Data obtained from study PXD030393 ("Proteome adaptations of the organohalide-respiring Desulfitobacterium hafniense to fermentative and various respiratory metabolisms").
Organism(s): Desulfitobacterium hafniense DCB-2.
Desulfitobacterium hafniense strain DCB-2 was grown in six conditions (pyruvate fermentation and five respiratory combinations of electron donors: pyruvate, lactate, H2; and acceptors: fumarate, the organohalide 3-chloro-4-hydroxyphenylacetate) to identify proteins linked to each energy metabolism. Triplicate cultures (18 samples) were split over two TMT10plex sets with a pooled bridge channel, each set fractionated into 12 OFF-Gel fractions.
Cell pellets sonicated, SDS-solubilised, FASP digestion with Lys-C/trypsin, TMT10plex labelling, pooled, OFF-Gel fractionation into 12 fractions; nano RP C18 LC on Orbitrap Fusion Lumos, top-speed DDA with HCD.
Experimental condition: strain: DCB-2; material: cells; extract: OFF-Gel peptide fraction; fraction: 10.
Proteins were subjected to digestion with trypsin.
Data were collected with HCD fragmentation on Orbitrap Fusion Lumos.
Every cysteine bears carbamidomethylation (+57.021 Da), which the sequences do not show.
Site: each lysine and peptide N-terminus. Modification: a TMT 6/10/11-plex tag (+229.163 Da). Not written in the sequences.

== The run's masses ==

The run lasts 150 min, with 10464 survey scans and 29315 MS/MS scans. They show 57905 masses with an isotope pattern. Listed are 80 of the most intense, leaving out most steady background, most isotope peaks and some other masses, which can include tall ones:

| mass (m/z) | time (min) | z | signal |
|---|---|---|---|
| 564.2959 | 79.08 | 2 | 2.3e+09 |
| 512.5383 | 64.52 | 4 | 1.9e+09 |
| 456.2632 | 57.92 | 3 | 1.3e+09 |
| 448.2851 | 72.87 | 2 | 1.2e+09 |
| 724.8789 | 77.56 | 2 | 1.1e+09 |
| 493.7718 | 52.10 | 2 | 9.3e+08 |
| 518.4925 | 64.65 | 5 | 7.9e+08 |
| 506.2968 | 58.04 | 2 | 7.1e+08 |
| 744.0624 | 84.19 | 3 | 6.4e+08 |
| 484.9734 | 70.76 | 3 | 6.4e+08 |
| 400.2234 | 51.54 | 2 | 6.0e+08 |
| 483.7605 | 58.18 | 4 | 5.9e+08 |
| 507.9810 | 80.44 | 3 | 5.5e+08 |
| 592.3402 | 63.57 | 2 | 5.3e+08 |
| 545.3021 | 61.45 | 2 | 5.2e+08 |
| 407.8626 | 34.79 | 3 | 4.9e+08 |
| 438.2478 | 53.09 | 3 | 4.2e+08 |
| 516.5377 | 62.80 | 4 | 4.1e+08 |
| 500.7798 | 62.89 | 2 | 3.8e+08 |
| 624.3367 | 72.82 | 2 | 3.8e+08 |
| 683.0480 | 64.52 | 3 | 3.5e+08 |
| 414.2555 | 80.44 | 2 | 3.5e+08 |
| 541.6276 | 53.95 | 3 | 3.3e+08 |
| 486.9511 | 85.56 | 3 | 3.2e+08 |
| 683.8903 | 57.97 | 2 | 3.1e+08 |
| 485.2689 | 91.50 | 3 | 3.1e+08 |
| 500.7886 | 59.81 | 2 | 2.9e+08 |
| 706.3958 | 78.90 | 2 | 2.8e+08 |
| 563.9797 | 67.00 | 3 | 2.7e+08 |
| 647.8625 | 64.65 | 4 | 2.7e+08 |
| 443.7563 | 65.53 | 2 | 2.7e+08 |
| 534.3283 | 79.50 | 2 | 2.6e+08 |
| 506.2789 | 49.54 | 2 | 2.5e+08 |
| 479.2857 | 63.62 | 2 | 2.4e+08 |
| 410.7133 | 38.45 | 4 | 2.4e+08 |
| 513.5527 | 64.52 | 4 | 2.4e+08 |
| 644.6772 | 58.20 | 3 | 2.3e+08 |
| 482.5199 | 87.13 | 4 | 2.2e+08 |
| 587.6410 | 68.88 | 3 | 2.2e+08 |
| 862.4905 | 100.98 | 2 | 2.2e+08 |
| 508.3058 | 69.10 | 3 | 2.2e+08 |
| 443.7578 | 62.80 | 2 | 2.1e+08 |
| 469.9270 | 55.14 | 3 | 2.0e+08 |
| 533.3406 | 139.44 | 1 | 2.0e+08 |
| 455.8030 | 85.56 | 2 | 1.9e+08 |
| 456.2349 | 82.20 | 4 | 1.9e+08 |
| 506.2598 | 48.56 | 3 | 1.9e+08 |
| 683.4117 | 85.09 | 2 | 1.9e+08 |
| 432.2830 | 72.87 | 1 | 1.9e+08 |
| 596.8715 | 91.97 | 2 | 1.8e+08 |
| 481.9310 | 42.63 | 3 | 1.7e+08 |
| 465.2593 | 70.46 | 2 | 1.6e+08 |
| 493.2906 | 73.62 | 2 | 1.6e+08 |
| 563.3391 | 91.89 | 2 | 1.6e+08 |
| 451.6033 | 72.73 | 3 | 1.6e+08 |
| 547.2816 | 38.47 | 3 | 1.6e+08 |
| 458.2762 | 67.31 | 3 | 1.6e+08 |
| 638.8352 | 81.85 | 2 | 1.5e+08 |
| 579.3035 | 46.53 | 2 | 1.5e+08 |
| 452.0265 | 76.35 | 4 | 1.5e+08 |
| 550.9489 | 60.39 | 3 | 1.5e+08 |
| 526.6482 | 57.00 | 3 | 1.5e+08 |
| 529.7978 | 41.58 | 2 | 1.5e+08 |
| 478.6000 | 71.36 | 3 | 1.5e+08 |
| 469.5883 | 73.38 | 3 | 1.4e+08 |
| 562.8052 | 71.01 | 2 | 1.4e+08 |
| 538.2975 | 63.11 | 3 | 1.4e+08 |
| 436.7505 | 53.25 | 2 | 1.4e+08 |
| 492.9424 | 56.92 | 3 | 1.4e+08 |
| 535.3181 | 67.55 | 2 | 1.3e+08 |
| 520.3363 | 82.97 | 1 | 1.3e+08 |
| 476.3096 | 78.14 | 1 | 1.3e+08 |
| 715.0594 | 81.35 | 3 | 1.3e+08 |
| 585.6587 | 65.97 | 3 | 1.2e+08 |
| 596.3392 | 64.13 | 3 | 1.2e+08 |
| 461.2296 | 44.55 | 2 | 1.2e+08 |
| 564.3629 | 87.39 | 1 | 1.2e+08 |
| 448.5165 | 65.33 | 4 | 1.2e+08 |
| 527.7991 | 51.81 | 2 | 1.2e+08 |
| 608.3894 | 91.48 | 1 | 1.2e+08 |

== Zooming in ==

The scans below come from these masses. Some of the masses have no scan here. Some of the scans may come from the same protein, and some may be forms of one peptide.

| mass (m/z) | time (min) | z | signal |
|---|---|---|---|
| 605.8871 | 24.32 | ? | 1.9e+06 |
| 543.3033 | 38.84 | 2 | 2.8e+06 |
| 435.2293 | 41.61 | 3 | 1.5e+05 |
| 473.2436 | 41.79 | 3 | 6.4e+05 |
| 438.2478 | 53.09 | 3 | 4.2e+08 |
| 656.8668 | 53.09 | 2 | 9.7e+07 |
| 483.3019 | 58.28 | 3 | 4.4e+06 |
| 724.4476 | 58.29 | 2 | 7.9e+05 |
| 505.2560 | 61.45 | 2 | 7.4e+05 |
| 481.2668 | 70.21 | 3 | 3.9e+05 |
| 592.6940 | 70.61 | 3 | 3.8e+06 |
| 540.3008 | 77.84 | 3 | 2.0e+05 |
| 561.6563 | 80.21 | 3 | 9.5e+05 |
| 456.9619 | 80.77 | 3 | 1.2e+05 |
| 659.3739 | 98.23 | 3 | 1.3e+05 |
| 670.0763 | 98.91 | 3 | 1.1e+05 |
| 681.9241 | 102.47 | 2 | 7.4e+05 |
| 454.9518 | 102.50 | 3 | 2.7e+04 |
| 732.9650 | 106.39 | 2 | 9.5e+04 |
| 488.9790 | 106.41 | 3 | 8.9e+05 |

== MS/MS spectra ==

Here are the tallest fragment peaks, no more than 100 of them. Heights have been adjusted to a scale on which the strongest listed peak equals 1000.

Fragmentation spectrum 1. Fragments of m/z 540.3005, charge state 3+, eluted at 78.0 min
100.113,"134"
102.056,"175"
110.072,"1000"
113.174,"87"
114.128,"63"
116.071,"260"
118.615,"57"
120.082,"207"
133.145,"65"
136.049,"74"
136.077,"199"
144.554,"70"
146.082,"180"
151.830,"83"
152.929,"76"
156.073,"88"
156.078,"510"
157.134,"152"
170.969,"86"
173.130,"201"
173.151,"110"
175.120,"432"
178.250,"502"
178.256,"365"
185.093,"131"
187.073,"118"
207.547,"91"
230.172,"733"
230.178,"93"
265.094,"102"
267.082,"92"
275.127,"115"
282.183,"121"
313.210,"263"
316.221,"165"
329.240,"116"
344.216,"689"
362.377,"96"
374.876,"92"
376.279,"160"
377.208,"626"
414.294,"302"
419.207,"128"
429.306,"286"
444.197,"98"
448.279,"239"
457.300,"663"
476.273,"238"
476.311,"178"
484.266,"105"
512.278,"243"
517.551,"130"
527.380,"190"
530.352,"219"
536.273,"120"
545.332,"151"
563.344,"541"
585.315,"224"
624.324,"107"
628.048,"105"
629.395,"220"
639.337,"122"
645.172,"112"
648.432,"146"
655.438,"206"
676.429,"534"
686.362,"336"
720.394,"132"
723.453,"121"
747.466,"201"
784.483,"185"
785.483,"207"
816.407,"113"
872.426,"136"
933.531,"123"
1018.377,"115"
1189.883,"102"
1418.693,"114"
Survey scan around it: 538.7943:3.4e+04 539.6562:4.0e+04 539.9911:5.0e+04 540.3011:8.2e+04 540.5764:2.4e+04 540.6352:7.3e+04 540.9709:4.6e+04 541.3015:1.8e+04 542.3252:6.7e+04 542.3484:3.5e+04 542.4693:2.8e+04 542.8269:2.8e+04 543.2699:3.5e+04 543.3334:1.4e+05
Fragment ions: 102.056 E immonium | 110.072 H immonium | 120.082 F immonium | 175.120 y1 | 230.172 cleaved tag | 329.240 b1 | 476.311 b2 | 484.266 y4 | 545.332 b3-H2O | 563.344 b3 | 585.315 y5 | 648.432 a4 | 676.429 b4 | 686.362 y6 | 747.466 b5 | 872.426 y8 | 933.531 b7
Potential peptides: {"VFSLAGETTTAHR": 0.99}
From: CoA-binding protein-like protein (Dhaf_3444, B8FPN0)

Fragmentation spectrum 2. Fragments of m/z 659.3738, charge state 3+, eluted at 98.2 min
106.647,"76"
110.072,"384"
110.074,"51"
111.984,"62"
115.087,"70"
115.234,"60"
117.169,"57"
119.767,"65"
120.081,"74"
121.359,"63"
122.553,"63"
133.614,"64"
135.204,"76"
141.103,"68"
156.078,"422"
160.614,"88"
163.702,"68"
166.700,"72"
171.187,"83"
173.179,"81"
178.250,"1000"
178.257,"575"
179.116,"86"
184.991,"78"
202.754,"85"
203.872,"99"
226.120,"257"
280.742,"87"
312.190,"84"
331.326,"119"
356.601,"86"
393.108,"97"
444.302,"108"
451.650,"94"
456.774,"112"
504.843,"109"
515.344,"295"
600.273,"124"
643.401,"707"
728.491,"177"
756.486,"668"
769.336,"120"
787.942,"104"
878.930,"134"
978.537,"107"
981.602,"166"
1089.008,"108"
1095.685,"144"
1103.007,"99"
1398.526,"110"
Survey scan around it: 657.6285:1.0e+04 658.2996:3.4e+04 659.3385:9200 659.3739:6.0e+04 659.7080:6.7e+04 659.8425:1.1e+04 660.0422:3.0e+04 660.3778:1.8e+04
Fragment ions: 110.072 H immonium | 120.081 F immonium | 156.078 y1 | 444.302 b2 | 515.344 b3 | 643.401 b5 | 728.491 a6 | 756.486 b6 | 769.336 y6 | 981.602 b8
Potential peptides: {"TLAAGLPQILHQSNFH": 0.85}
From: Ferredoxin (Dhaf_3310, B8G2H8)

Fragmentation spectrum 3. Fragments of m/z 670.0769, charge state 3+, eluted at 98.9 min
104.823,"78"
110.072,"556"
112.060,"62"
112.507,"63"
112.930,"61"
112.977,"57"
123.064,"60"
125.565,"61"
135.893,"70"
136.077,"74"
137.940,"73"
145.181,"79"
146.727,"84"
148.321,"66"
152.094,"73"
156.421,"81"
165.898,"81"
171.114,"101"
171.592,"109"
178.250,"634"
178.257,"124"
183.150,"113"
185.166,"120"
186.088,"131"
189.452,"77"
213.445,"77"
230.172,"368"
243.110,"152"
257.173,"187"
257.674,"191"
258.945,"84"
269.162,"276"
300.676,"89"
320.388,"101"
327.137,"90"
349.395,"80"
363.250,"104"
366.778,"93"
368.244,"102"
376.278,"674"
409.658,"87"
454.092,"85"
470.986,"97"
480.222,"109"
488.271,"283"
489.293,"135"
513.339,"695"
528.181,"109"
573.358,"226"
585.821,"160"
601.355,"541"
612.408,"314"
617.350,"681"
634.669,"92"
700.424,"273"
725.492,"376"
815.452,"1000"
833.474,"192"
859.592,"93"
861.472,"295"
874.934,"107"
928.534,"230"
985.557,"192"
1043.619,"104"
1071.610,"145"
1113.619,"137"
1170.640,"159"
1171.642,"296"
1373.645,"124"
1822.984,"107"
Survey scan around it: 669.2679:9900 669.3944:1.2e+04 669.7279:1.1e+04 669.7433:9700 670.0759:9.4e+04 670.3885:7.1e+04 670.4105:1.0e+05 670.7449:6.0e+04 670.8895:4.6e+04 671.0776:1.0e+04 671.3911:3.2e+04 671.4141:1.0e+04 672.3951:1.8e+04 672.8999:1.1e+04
Fragment ions: 110.072 H immonium | 171.114 internal LG | 186.088 internal GQ | 230.172 cleaved tag | 243.110 internal GQG | 257.173 y2++ | 363.250 y4++ | 376.278 y1 | 488.271 b3 | 513.339 y2 | 573.358 a4 | 601.355 b4 | 612.408 y3 | 700.424 b5 | 725.492 y4 | 815.452 b6 | 928.534 b7 | 985.557 b8 | 1113.619 b9 | 1170.640 b10
Potential peptides: {"SGNLVDLGQGILVHK": 0.99}
From: Selenocysteine-specific elongation factor (Dhaf_4266, B8FUK1)

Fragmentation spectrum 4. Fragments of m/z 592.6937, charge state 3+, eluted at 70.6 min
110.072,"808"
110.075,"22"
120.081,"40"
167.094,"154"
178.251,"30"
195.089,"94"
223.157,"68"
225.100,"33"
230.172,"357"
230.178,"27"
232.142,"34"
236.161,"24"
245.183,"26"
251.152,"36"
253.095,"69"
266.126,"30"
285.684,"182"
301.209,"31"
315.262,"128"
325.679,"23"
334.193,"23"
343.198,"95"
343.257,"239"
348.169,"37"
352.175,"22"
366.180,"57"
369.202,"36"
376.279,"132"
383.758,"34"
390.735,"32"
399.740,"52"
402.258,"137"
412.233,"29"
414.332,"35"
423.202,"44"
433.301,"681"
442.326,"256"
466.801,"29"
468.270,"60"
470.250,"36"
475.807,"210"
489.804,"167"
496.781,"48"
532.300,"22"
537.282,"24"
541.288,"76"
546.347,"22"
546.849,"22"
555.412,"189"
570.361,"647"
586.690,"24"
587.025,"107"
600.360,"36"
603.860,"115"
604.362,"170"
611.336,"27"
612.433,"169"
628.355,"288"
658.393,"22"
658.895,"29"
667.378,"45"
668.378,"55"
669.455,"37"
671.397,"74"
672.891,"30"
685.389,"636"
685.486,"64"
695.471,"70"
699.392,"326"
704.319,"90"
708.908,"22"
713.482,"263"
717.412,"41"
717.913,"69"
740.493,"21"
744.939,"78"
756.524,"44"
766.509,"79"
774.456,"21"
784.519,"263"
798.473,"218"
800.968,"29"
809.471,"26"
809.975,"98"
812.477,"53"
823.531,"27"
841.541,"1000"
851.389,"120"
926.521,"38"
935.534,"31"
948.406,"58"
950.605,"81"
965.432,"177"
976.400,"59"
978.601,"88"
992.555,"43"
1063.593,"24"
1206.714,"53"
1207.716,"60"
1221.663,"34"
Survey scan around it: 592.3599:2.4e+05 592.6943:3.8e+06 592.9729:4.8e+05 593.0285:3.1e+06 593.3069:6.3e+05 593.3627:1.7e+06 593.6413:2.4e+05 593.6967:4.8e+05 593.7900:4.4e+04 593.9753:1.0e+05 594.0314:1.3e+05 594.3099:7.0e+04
Fragment ions: 110.072 H immonium | 167.094 internal GH-CO | 195.089 internal GH | 223.157 internal HI-CO | 225.100 internal DH-CO | 230.172 cleaved tag | 251.152 internal HI | 253.095 internal DH | 266.126 internal AGH | 285.684 y3++ | 315.262 a1 | 334.193 y4-H2O++ | 343.198 y4++ | 343.257 b1 | 366.180 internal HID | 376.279 y1 | 390.735 y5-H2O++ | 399.740 y5++ | 414.332 a2 | 423.202 internal GHID | 433.301 y2 | 442.326 b2 | 468.270 y6++ | 489.804 b8++ | 496.781 y7++ | 532.300 y8++ | 546.347 b9++ | 546.849 b9++ isotope | 555.412 b3 | 570.361 y3 | 586.690 prec-H2O+++ | 603.860 b10++ | 604.362 b10++ isotope | 611.336 y10++ | 612.433 b4 | 667.378 y4-H2O | 685.389 y4 | 685.486 a5 | 695.471 b5-H2O | 713.482 b5 | 717.412 y12++ | 717.913 y12++ isotope | 756.524 a6 | 766.509 b6-H2O | 784.519 b6 | 798.473 y5 | 823.531 b7-H2O | 841.541 b7 | 935.534 y6 | 950.605 a8 | 978.601 b8 | 992.555 y7 | 1063.593 y8 | 1206.714 b10 | 1207.716 b10 isotope | 1221.663 y10
Potential peptides: {"IVLGTAGHIDHGK": 0.99}
From: Selenocysteine-specific elongation factor (Dhaf_4266, B8FUK1)

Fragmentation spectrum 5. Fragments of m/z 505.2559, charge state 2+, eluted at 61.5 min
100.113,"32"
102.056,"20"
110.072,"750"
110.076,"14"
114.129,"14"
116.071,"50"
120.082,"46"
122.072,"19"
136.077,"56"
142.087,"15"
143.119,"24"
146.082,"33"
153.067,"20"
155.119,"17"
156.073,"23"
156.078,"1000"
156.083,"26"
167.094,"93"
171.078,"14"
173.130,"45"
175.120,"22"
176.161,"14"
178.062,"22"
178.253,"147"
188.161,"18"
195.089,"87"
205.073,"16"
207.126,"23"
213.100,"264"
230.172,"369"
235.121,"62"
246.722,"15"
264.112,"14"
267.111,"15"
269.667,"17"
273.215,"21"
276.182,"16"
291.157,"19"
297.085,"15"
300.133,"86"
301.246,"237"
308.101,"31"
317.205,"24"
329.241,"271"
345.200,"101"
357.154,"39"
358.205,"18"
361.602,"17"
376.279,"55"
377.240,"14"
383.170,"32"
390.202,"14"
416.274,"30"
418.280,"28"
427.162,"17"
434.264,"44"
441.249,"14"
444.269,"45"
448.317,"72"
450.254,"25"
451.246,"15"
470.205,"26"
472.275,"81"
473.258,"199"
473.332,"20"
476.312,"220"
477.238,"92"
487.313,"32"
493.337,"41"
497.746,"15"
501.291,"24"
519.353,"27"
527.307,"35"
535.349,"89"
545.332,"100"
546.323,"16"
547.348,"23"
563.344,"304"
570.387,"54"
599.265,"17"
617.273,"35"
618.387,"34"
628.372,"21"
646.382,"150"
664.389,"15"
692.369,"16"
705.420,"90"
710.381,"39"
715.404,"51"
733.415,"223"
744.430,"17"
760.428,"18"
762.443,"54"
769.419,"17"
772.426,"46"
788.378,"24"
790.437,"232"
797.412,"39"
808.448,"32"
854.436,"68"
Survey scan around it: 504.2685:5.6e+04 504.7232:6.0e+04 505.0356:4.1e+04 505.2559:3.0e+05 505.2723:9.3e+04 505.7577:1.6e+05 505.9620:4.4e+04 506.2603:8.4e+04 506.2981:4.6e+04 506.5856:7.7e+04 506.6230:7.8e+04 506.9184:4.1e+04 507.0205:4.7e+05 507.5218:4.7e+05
Fragment ions: 110.072 H immonium | 120.082 F immonium | 156.078 y1 | 195.089 y2-H2O | 213.100 y2 | 230.172 cleaved tag | 300.133 y3 | 301.246 a1 | 329.241 b1 | 383.170 y4-CH4SO | 448.317 a2 | 470.205 y5-CH4SO | 473.258 prec-CH4SO++ | 476.312 b2 | 535.349 a3 | 545.332 b3-H2O | 563.344 b3 | 617.273 y6-CH4SO | 646.382 b4-CH4SO | 692.369 b4-H2O | 710.381 b4 | 733.415 b5-CH4SO | 769.419 a5 | 790.437 b6-CH4SO | 797.412 b5 | 854.436 b6
Potential peptides: {"VFSM[Oxidation]SGH": 0.99}
From: Selenocysteine-specific elongation factor (Dhaf_4266, B8FUK1)

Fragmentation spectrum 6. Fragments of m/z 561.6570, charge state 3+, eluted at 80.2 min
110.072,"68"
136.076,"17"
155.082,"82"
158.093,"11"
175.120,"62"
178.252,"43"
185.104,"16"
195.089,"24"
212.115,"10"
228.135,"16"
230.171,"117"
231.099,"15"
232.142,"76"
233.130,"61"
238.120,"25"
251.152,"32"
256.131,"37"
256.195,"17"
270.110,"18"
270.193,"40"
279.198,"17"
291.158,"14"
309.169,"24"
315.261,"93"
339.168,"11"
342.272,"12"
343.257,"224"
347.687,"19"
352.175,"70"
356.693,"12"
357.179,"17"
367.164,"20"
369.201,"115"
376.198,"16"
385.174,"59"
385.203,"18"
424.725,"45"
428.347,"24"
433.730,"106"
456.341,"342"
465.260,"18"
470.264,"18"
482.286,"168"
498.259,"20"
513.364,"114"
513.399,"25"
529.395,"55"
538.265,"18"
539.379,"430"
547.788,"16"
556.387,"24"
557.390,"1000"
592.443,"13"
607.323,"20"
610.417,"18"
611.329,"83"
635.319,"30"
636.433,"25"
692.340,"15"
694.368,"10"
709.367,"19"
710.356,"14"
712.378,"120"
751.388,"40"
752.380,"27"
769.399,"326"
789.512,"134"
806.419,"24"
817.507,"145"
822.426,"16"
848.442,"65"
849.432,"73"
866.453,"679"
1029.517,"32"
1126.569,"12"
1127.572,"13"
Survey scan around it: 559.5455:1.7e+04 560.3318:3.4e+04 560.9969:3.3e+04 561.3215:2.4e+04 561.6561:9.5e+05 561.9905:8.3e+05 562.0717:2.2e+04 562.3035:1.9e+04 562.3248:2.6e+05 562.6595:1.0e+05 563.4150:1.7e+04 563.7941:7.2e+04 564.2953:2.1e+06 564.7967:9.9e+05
Fragment ions: 110.072 H immonium | 136.076 Y immonium | 155.082 internal PG | 158.093 y1-NH3 | 175.120 y1 | 185.104 y3++ | 195.089 internal HG | 230.171 cleaved tag | 231.099 internal TE | 232.142 y2 | 238.120 internal PGT-H2O | 251.152 internal LH | 256.131 internal PGT | 315.261 a1 | 343.257 b1 | 347.687 y6-H2O++ | 352.175 y3-NH3 | 356.693 y6++ | 369.201 y3 | 376.198 y7-H2O++ | 385.174 internal PGTE | 385.203 y7++ | 424.725 y8-H2O++ | 428.347 a2 | 433.730 y8++ | 456.341 b2 | 465.260 y4-NH3 | 482.286 y4 | 498.259 internal PGTEL | 529.395 a3 | 539.379 b3-H2O | 557.390 b3 | 611.329 y5 | 635.319 internal PGTELH | 636.433 b4-H2O | 694.368 y6-H2O | 712.378 y6 | 751.388 y7-H2O | 752.380 y7-NH3 | 769.399 y7 | 789.512 a5 | 817.507 b5 | 848.442 y8-H2O | 849.432 y8-NH3 | 866.453 y8 | 1029.517 y9 | 1126.569 y10 | 1127.572 y10 isotope
Potential peptides: {"ILTPYPGTELHGR": 0.99}
From: Radical SAM domain protein (Dhaf_0021, B8FXY5)

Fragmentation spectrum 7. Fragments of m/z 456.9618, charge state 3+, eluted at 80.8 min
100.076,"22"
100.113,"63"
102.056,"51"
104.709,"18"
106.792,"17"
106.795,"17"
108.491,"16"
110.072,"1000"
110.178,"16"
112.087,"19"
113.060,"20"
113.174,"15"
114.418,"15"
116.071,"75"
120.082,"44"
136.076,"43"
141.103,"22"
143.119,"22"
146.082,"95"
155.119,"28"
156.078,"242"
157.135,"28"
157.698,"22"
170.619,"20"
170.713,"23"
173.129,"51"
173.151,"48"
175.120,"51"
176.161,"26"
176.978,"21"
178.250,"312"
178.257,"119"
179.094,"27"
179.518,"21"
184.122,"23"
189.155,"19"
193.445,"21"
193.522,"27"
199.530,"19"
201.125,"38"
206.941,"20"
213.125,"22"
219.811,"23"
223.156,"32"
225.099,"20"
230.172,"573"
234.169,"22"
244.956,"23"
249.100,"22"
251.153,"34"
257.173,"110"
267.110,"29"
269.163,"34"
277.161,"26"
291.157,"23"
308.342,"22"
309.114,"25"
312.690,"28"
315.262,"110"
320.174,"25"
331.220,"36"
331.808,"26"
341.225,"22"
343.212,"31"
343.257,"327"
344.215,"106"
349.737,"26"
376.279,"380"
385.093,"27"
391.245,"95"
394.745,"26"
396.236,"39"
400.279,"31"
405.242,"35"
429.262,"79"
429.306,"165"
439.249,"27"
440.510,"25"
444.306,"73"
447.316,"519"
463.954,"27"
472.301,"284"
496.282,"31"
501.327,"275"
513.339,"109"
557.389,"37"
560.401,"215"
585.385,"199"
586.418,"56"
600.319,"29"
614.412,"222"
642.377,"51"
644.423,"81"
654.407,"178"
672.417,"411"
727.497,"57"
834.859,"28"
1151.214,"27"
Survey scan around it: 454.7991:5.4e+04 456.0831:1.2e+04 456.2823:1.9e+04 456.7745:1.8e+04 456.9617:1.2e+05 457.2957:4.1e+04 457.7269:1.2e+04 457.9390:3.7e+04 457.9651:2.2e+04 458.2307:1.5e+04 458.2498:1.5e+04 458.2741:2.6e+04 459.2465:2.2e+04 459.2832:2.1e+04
Fragment ions: 102.056 E immonium | 110.072 H immonium | 173.129 internal LS-CO | 201.125 internal LS | 223.156 internal HL-CO | 225.099 internal SH | 230.172 cleaved tag | 251.153 internal HL | 315.262 a1 | 343.257 b1 | 376.279 y1 | 396.236 b5-H2O++ | 405.242 b5++ | 429.306 y2-H2O | 444.306 a2 | 447.316 y2 | 472.301 b2 | 557.389 a3 | 560.401 y3 | 585.385 b3 | 644.423 a4 | 654.407 b4-H2O | 672.417 b4
Potential peptides: {"LELSHLAK": 0.99}
From: Type I-B CRISPR-associated protein Cas8b/Csh1 (Dhaf_3939, B8FSG5)

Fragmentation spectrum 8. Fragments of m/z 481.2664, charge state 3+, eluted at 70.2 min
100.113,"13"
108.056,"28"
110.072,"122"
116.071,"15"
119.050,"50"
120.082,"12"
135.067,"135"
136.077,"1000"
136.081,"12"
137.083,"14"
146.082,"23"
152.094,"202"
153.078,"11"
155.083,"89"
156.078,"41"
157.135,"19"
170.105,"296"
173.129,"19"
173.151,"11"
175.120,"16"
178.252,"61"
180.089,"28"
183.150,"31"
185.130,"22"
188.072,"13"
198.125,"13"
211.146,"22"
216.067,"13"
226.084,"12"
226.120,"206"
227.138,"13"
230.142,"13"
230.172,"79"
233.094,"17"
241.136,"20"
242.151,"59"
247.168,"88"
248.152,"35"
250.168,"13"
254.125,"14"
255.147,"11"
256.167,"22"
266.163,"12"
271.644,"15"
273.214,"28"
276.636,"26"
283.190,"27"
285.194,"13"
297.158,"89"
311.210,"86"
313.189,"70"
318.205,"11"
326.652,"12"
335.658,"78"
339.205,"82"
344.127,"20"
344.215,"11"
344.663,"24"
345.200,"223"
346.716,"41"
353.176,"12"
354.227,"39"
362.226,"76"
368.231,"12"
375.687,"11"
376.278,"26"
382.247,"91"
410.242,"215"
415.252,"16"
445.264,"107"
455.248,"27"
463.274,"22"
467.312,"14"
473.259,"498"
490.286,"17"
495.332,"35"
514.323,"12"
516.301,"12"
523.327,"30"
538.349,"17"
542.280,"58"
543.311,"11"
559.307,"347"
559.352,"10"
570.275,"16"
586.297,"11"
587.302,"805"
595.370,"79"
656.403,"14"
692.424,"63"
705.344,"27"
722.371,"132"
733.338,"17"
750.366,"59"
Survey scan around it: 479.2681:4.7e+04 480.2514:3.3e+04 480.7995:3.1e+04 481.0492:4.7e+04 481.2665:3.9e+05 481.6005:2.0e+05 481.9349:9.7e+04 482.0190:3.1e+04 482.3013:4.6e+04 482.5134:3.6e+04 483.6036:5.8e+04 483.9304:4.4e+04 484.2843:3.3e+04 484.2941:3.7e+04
Fragment ions: nothing assigned
Potential peptides: not identified

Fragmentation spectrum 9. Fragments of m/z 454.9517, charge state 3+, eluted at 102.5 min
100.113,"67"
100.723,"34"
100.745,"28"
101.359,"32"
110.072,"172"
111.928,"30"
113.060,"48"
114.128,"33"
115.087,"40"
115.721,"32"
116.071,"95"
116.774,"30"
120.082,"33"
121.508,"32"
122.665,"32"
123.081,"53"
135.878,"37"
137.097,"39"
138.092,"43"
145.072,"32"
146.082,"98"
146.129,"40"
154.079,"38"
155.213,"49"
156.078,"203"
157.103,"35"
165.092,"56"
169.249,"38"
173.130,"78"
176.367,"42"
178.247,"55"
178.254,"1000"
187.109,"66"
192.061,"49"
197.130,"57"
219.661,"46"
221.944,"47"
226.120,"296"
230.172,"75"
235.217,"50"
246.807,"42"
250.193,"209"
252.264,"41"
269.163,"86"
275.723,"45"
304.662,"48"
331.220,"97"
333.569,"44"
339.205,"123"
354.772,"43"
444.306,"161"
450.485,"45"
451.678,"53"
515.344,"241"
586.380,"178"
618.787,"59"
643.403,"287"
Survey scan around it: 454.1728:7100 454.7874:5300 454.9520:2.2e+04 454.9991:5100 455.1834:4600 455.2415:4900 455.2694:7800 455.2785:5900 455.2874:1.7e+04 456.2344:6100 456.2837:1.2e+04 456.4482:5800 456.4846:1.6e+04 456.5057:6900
Compared with scan 2, this peptide measures about 613.27 Da lighter. The peaks in common include scan 2's b2, b3, b5 and y1.
Fragment ions: 110.072 H immonium | 156.078 y1 | 230.172 cleaved tag | 269.163 y2 | 331.220 b1 | 339.205 internal LPQ | 444.306 b2 | 515.344 b3 | 586.380 b4 | 643.403 b5
Potential peptides: {"TLAAGLPQILH": 0.99}
From: Ferredoxin (Dhaf_3310, B8G2H8)

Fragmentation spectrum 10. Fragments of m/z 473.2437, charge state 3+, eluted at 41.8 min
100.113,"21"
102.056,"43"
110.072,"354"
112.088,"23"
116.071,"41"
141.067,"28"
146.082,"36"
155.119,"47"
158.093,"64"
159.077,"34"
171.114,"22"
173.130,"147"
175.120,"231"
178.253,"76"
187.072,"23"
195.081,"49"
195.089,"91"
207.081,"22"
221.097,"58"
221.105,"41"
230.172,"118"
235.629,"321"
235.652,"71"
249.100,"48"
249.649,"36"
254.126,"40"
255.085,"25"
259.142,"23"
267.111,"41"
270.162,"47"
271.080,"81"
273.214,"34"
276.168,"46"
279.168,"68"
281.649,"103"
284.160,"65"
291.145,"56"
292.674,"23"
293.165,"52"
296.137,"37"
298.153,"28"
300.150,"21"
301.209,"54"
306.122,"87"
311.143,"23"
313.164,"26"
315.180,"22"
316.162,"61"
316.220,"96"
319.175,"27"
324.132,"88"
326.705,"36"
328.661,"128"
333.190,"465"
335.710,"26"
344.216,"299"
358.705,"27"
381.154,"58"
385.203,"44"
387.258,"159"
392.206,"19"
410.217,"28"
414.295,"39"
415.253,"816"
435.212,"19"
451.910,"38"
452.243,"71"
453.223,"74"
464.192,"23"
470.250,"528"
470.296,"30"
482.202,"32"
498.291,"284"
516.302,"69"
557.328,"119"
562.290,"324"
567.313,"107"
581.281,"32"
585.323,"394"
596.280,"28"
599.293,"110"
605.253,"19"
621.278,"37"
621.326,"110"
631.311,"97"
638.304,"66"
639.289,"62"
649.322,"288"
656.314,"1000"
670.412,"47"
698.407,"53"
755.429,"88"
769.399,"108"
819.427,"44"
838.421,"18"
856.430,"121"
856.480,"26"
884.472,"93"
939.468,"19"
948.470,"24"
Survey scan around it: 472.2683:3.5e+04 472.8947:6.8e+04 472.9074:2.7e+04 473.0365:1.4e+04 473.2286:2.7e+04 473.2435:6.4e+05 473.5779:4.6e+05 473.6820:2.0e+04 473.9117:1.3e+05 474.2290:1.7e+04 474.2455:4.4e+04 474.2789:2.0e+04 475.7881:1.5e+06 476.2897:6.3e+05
Fragment ions: 102.056 E immonium | 110.072 H immonium | 112.088 R-NH3 immonium | 141.067 internal GT-H2O | 158.093 y1-NH3 | 159.077 internal GT | 171.114 internal IG | 175.120 y1 | 187.072 internal GE | 195.089 internal HG | 230.172 cleaved tag | 235.629 y4++ | 249.100 internal EH-H2O | 259.142 y2-NH3 | 267.111 internal EH | 276.168 y2 | 291.145 y5-H2O++ | 296.137 internal HGT | 300.150 y5++ | 306.122 internal GEH-H2O | 315.180 y3-H2O | 316.162 y3-NH3 | 316.220 a1 | 324.132 internal GEH | 328.661 y6++ | 333.190 y3 | 344.216 b1 | 381.154 internal GEHG | 385.203 y7++ | 387.258 a2 | 415.253 b2 | 451.910 prec-CH4SO+++ | 452.243 y4-H2O | 453.223 y4-NH3 | 470.250 y4 | 498.291 b3-CH4SO | 562.290 b3 | 581.281 y5-H2O | 585.323 b4-CH4SO | 599.293 y5 | 621.326 a4 | 631.311 b4-H2O | 638.304 y6-H2O | 639.289 y6-NH3 | 649.322 b4 | 656.314 y6 | 698.407 b5-CH4SO | 755.429 b6-CH4SO | 769.399 y7 | 819.427 b6 | 838.421 y8-H2O | 856.430 y8 | 884.472 b7-CH4SO | 939.468 y9-CH4SO | 948.470 b7
Potential peptides: {"NAM[Oxidation]SIGEHGTR": 0.99}
From: Selenocysteine-specific elongation factor (Dhaf_4266, B8FUK1)

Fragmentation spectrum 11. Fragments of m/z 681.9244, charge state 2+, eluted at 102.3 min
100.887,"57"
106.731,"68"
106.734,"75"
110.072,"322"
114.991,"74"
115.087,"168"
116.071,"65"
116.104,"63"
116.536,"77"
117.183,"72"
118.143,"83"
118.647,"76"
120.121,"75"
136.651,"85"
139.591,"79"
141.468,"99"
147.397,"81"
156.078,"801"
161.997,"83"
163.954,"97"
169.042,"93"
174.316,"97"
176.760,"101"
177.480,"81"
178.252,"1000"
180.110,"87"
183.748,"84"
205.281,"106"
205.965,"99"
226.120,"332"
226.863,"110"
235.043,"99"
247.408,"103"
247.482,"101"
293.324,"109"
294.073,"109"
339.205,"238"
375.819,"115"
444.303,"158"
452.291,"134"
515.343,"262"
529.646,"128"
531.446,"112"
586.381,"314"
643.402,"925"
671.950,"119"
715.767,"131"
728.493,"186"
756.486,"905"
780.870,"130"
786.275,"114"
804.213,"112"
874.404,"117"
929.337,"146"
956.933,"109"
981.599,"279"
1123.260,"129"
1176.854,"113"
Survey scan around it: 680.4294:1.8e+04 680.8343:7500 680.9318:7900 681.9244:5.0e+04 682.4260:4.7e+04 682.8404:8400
The same neutral mass as scan 9, at another charge and at about the same time. Shared peaks include that scan's b2, b3, b4, b5 and y1.
Fragment ions: 110.072 H immonium | 156.078 y1 | 339.205 internal LPQ | 444.303 b2 | 452.291 internal LPQI | 515.343 b3 | 586.381 b4 | 643.402 b5 | 728.493 a6 | 756.486 b6 | 981.599 b8
Potential peptides: {"TLAAGLPQILH": 0.99}
From: Ferredoxin (Dhaf_3310, B8G2H8)

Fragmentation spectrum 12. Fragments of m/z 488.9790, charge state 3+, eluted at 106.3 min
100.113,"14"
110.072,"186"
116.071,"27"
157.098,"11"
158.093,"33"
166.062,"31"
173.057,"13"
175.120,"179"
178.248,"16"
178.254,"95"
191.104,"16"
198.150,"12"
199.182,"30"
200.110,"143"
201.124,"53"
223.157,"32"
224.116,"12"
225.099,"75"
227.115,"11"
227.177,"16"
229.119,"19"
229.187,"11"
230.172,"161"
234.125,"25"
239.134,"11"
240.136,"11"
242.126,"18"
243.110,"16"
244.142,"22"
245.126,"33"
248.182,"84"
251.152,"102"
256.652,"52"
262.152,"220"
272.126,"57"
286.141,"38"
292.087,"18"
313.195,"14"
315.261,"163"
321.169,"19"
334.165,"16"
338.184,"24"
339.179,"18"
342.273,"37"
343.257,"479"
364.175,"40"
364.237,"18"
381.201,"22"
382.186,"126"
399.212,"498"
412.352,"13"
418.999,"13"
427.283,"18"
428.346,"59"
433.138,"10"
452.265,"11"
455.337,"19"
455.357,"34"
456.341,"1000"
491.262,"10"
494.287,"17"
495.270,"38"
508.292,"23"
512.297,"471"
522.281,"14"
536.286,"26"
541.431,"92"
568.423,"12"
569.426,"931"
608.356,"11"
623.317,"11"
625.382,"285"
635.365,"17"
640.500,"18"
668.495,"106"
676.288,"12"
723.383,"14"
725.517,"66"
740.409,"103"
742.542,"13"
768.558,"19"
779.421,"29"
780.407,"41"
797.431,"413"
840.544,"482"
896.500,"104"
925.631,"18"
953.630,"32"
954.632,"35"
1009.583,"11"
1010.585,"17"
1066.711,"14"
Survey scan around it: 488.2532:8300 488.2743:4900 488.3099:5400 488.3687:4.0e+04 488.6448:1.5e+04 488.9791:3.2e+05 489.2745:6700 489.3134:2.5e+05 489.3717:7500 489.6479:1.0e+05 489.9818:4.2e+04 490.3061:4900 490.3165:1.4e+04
Fragment ions: 110.072 H immonium | 157.098 internal VG | 158.093 y1-NH3 | 173.057 internal GD | 175.120 y1 | 191.104 y3-H2O++ | 199.182 internal LL-CO | 200.110 y3++ | 201.124 internal DI-CO | 223.157 internal LH-CO | 225.099 internal HS | 227.177 internal LL | 229.119 internal DI | 230.172 cleaved tag | 244.142 y2-H2O | 245.126 y2-NH3 | 251.152 internal LH | 256.652 y4++ | 262.152 y2 | 272.126 internal VGD | 286.141 internal GDI | 313.195 y5++ | 315.261 a1 | 338.184 internal LHS | 343.257 b1 | 364.237 internal ILH | 381.201 y3-H2O | 382.186 y3-NH3 | 399.212 y3 | 428.346 a2 | 456.341 b2 | 494.287 y4-H2O | 495.270 y4-NH3 | 512.297 y4 | 541.431 a3 | 569.426 b3 | 608.356 y5-NH3 | 625.382 y5 | 640.500 a4 | 668.495 b4 | 723.383 y6-NH3 | 725.517 b5 | 740.409 y6 | 779.421 y7-H2O | 780.407 y7-NH3 | 797.431 y7 | 840.544 b6 | 896.500 y8 | 925.631 a7 | 953.630 b7 | 954.632 b7 isotope | 1009.583 y9 | 1066.711 b8
Potential peptides: {"ILLVGDILHSR": 0.99}
From: Aspartate carbamoyltransferase catalytic subunit (pyrB, B8FT13)

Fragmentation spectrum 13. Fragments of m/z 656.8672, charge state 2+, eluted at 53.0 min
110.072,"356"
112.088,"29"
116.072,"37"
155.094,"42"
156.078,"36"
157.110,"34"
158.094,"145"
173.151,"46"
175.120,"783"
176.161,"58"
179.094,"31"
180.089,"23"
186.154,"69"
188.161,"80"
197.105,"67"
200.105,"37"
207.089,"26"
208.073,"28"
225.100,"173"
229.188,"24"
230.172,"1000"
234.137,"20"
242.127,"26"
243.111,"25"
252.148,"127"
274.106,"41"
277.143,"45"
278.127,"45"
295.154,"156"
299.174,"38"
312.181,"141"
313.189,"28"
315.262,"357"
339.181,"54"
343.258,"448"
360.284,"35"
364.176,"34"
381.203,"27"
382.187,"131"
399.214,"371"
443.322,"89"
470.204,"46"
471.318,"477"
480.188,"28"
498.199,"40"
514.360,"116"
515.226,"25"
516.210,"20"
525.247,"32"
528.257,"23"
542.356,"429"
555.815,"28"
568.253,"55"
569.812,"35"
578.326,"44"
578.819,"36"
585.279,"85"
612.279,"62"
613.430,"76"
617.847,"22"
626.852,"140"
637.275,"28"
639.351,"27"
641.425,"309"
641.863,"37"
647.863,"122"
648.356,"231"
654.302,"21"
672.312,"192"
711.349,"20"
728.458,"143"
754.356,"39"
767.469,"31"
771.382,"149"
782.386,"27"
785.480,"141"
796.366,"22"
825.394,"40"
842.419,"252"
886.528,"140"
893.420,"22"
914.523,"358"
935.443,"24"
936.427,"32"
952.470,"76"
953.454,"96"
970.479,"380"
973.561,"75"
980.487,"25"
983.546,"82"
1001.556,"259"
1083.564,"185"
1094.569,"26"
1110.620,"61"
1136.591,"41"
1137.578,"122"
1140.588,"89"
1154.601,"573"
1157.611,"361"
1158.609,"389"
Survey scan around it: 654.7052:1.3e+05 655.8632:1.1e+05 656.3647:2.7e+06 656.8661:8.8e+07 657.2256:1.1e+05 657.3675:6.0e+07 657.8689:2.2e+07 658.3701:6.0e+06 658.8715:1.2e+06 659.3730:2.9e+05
Fragment ions: 110.072 H immonium | 112.088 R-NH3 immonium | 157.110 y1-H2O | 158.094 y1-NH3 | 175.120 y1 | 197.105 internal SH-CO | 200.105 internal QA | 207.089 internal SH-H2O | 225.100 internal SH | 230.172 cleaved tag | 274.106 internal SGE | 295.154 y2-NH3 | 299.174 internal QAV | 312.181 y2 | 315.262 a1 | 343.258 b1 | 381.203 y3-H2O | 382.187 y3-NH3 | 399.214 y3 | 443.322 a2 | 471.318 b2 | 514.360 a3 | 528.257 y4 | 542.356 b3 | 568.253 y5-NH3 | 569.812 b9++ | 585.279 y5 | 613.430 a4 | 641.425 b4 | 647.863 prec-H2O++ | 648.356 prec-NH3++ | 654.302 y6-H2O | 672.312 y6 | 728.458 b5 | 754.356 y7-NH3 | 767.469 b6-H2O | 771.382 y7 | 785.480 b6 | 825.394 y8-NH3 | 842.419 y8 | 886.528 a7 | 914.523 b7 | 952.470 y9-H2O | 953.454 y9-NH3 | 970.479 y9 | 973.561 a8 | 983.546 b8-H2O | 1001.556 b8
Potential peptides: {"LQAVSGESHR": 0.99}
From: LUD domain-containing protein (Dhaf_3084, B8G046)

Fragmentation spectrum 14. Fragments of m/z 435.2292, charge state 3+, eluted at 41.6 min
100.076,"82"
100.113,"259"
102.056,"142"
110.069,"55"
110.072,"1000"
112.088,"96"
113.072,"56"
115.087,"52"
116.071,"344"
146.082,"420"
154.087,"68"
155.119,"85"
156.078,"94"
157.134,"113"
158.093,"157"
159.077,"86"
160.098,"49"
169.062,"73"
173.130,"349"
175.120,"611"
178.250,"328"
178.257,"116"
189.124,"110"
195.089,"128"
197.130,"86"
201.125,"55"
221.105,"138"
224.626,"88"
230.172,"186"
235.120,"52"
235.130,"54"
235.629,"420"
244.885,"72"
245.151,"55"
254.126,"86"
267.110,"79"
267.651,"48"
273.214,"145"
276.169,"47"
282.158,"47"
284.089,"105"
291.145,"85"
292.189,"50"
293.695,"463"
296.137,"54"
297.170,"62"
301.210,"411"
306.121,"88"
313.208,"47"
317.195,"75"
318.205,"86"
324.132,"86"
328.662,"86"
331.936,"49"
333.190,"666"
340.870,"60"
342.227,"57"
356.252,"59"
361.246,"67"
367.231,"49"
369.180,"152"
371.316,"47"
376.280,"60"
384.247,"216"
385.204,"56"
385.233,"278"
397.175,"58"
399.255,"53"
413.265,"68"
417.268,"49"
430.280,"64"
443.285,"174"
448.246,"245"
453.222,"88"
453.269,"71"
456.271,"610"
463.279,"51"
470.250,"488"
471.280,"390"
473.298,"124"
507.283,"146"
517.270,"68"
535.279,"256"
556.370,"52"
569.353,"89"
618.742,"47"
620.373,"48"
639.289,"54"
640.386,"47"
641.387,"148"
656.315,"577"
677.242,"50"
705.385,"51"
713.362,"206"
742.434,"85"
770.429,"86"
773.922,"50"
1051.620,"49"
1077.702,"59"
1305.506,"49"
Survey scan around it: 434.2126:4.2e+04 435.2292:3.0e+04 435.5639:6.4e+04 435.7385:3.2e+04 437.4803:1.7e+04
Compared with scan 10, this peptide measures about 114.04 Da lighter. Recurring here: that scan's y1, y2, y3, y4, y4++, y6, y6++ and y7++. Moved by the same mass: that scan's b2 to 301.210 (b1 here), b3 to 448.246 (b2 here), b4 to 535.279 (b3 here), b6 to 705.385 (b5 here).
Fragment ions: 102.056 E immonium | 110.072 H immonium | 112.088 R-NH3 immonium | 158.093 y1-NH3 | 175.120 y1 | 230.172 cleaved tag | 235.629 y4++ | 273.214 a1 | 276.169 y2 | 291.145 y5-H2O++ | 296.137 internal HGT | 301.210 b1 | 306.121 internal GEH-H2O | 324.132 internal GEH | 328.662 y6++ | 333.190 y3 | 384.247 b2-CH4SO | 385.204 y7++ | 448.246 b2 | 453.222 y4-NH3 | 470.250 y4 | 471.280 b3-CH4SO | 507.283 a3 | 517.270 b3-H2O | 535.279 b3 | 639.289 y6-NH3 | 641.387 b5-CH4SO | 656.315 y6 | 705.385 b5 | 770.429 b6-CH4SO
Potential peptides: {"AM[Oxidation]SIGEHGTR": 0.99}
From: Selenocysteine-specific elongation factor (Dhaf_4266, B8FUK1)

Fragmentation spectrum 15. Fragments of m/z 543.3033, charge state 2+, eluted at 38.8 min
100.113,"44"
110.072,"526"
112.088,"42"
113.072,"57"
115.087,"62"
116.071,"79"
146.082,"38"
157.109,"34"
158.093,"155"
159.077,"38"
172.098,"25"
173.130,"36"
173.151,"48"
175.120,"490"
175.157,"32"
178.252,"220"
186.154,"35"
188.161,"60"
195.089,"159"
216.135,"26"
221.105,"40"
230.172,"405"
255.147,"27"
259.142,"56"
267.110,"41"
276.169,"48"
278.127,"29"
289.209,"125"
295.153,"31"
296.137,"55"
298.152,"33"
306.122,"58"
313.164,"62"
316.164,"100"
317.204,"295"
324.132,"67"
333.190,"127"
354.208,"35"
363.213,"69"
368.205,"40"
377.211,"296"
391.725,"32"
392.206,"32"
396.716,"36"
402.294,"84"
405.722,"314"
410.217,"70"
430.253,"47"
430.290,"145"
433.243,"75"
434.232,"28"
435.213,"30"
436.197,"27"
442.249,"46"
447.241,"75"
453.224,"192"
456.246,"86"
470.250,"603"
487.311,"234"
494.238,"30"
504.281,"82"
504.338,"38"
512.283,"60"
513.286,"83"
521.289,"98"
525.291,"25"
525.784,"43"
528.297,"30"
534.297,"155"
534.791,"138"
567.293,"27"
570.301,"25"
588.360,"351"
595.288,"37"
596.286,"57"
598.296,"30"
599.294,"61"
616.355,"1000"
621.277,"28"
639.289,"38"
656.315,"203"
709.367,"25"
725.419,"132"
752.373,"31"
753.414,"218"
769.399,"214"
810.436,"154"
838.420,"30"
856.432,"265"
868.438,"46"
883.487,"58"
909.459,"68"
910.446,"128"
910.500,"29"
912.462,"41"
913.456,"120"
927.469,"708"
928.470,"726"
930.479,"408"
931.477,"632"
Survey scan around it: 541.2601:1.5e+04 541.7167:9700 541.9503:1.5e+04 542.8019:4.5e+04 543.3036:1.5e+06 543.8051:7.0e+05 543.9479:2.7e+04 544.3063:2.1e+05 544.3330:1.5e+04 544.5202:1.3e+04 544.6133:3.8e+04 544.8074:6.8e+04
Compared with scan 14, the neutral mass is about 218.07 Da lighter. Recurring here: scan 14's y1, y2, y3, y4 and y6. Moved by the same mass: scan 14's b3 to 317.204 (b1 here), b5 to 487.311 (b3 here).
Fragment ions: 110.072 H immonium | 112.088 R-NH3 immonium | 157.109 y1-H2O | 158.093 y1-NH3 | 159.077 internal GT | 175.120 y1 | 195.089 internal HG | 230.172 cleaved tag | 259.142 y2-NH3 | 267.110 internal EH | 276.169 y2 | 278.127 internal HGT-H2O | 289.209 a1 | 296.137 internal HGT | 306.122 internal GEH-H2O | 316.164 y3-NH3 | 317.204 b1 | 324.132 internal GEH | 333.190 y3 | 368.205 b5-H2O++ | 377.211 b5++ | 396.716 b6-H2O++ | 402.294 a2 | 405.722 b6++ | 430.290 b2 | 447.241 b7-H2O++ | 453.224 y4-NH3 | 456.246 b7++ | 470.250 y4 | 487.311 b3 | 534.297 prec-H2O++ | 534.791 prec-NH3++ | 588.360 a4 | 599.294 y5 | 616.355 b4 | 639.289 y6-NH3 | 656.315 y6 | 725.419 a5 | 752.373 y7-NH3 | 753.414 b5 | 769.399 y7 | 810.436 b6
Potential peptides: {"SIGEHGTR": 0.99}
From: Selenocysteine-specific elongation factor (Dhaf_4266, B8FUK1)

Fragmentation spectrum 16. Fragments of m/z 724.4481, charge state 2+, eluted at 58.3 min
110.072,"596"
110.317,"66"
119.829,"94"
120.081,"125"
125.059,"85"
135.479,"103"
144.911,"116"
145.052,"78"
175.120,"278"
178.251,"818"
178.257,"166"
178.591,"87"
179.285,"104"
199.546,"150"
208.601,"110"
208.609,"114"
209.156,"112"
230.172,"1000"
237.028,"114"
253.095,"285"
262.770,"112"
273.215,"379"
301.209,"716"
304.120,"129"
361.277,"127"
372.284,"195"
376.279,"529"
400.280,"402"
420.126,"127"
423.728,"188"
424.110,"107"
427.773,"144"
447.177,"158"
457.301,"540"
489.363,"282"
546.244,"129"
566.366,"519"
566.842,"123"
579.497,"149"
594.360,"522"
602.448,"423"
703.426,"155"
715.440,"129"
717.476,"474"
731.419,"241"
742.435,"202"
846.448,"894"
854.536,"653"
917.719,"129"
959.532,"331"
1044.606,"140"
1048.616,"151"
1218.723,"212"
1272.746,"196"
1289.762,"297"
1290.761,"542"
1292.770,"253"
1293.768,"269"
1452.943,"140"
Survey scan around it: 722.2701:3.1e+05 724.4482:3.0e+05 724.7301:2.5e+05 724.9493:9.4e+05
Fragment ions: 110.072 H immonium | 230.172 cleaved tag | 253.095 internal HD | 273.215 a1 | 301.209 b1 | 372.284 a2 | 376.279 y1 | 400.280 b2 | 423.728 b6++ | 427.773 y5++ | 447.177 internal GHHD | 457.301 b3 | 489.363 y2 | 566.366 a4 | 594.360 b4 | 602.448 y3 | 703.426 a5 | 715.440 prec-H2O++ | 717.476 y4 | 731.419 b5 | 846.448 b6 | 854.536 y5 | 959.532 b7 | 1048.616 y7
Potential peptides: {"AVGHHDILK": 0.99}
From: Uncharacterized protein (Dhaf_0597, B8FV17)

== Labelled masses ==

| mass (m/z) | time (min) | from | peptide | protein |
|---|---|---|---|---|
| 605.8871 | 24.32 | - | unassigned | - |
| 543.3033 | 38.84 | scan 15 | SIGEHGTR | Selenocysteine-specific elongation factor (B8FUK1) |
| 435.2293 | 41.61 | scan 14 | AM[Oxidation]SIGEHGTR | Selenocysteine-specific elongation factor (B8FUK1) |
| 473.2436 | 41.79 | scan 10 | NAM[Oxidation]SIGEHGTR | Selenocysteine-specific elongation factor (B8FUK1) |
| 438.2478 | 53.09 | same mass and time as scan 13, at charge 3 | LQAVSGESHR | LUD domain-containing protein (B8G046) |
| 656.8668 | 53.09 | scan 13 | LQAVSGESHR | LUD domain-containing protein (B8G046) |
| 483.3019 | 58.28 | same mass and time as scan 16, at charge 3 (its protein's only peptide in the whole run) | AVGHHDILK | Uncharacterized protein (B8FV17) (rests on one peptide) |
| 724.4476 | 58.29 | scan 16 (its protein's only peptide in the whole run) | AVGHHDILK | Uncharacterized protein (B8FV17) (rests on one peptide) |
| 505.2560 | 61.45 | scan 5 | VFSM[Oxidation]SGH | Selenocysteine-specific elongation factor (B8FUK1) |
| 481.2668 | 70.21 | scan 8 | unassigned | - |
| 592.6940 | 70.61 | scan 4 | IVLGTAGHIDHGK | Selenocysteine-specific elongation factor (B8FUK1) |
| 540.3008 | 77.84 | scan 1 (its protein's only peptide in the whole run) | VFSLAGETTTAHR | CoA-binding protein-like protein (B8FPN0) (rests on one peptide) |
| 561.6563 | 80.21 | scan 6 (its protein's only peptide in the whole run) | ILTPYPGTELHGR | Radical SAM domain protein (B8FXY5) (rests on one peptide) |
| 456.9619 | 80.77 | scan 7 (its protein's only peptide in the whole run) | LELSHLAK | Type I-B CRISPR-associated protein Cas8b/Csh1 (B8FSG5) (rests on one peptide) |
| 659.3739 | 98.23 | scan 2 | TLAAGLPQILHQSNFH | Ferredoxin (B8G2H8) |
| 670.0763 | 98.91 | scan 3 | SGNLVDLGQGILVHK | Selenocysteine-specific elongation factor (B8FUK1) |
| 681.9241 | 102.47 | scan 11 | TLAAGLPQILH | Ferredoxin (B8G2H8) |
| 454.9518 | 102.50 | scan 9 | TLAAGLPQILH | Ferredoxin (B8G2H8) |
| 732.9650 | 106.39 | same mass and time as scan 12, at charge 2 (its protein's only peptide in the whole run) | ILLVGDILHSR | pyrB (rests on one peptide) |
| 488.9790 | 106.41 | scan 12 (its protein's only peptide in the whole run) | ILLVGDILHSR | pyrB (rests on one peptide) |

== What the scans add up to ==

- Scans 2, 9 and 11: 2 peptides of Ferredoxin (Dhaf_3310, B8G2H8). These scans cover residues 150-165 of its 608 residues.
- Scans 3, 4, 5, 10, 14 and 15: 6 peptides of Selenocysteine-specific elongation factor (Dhaf_4266, B8FUK1). These scans cover residues 4-16, 187-193, 369-379 and 558-572 of its 634 residues.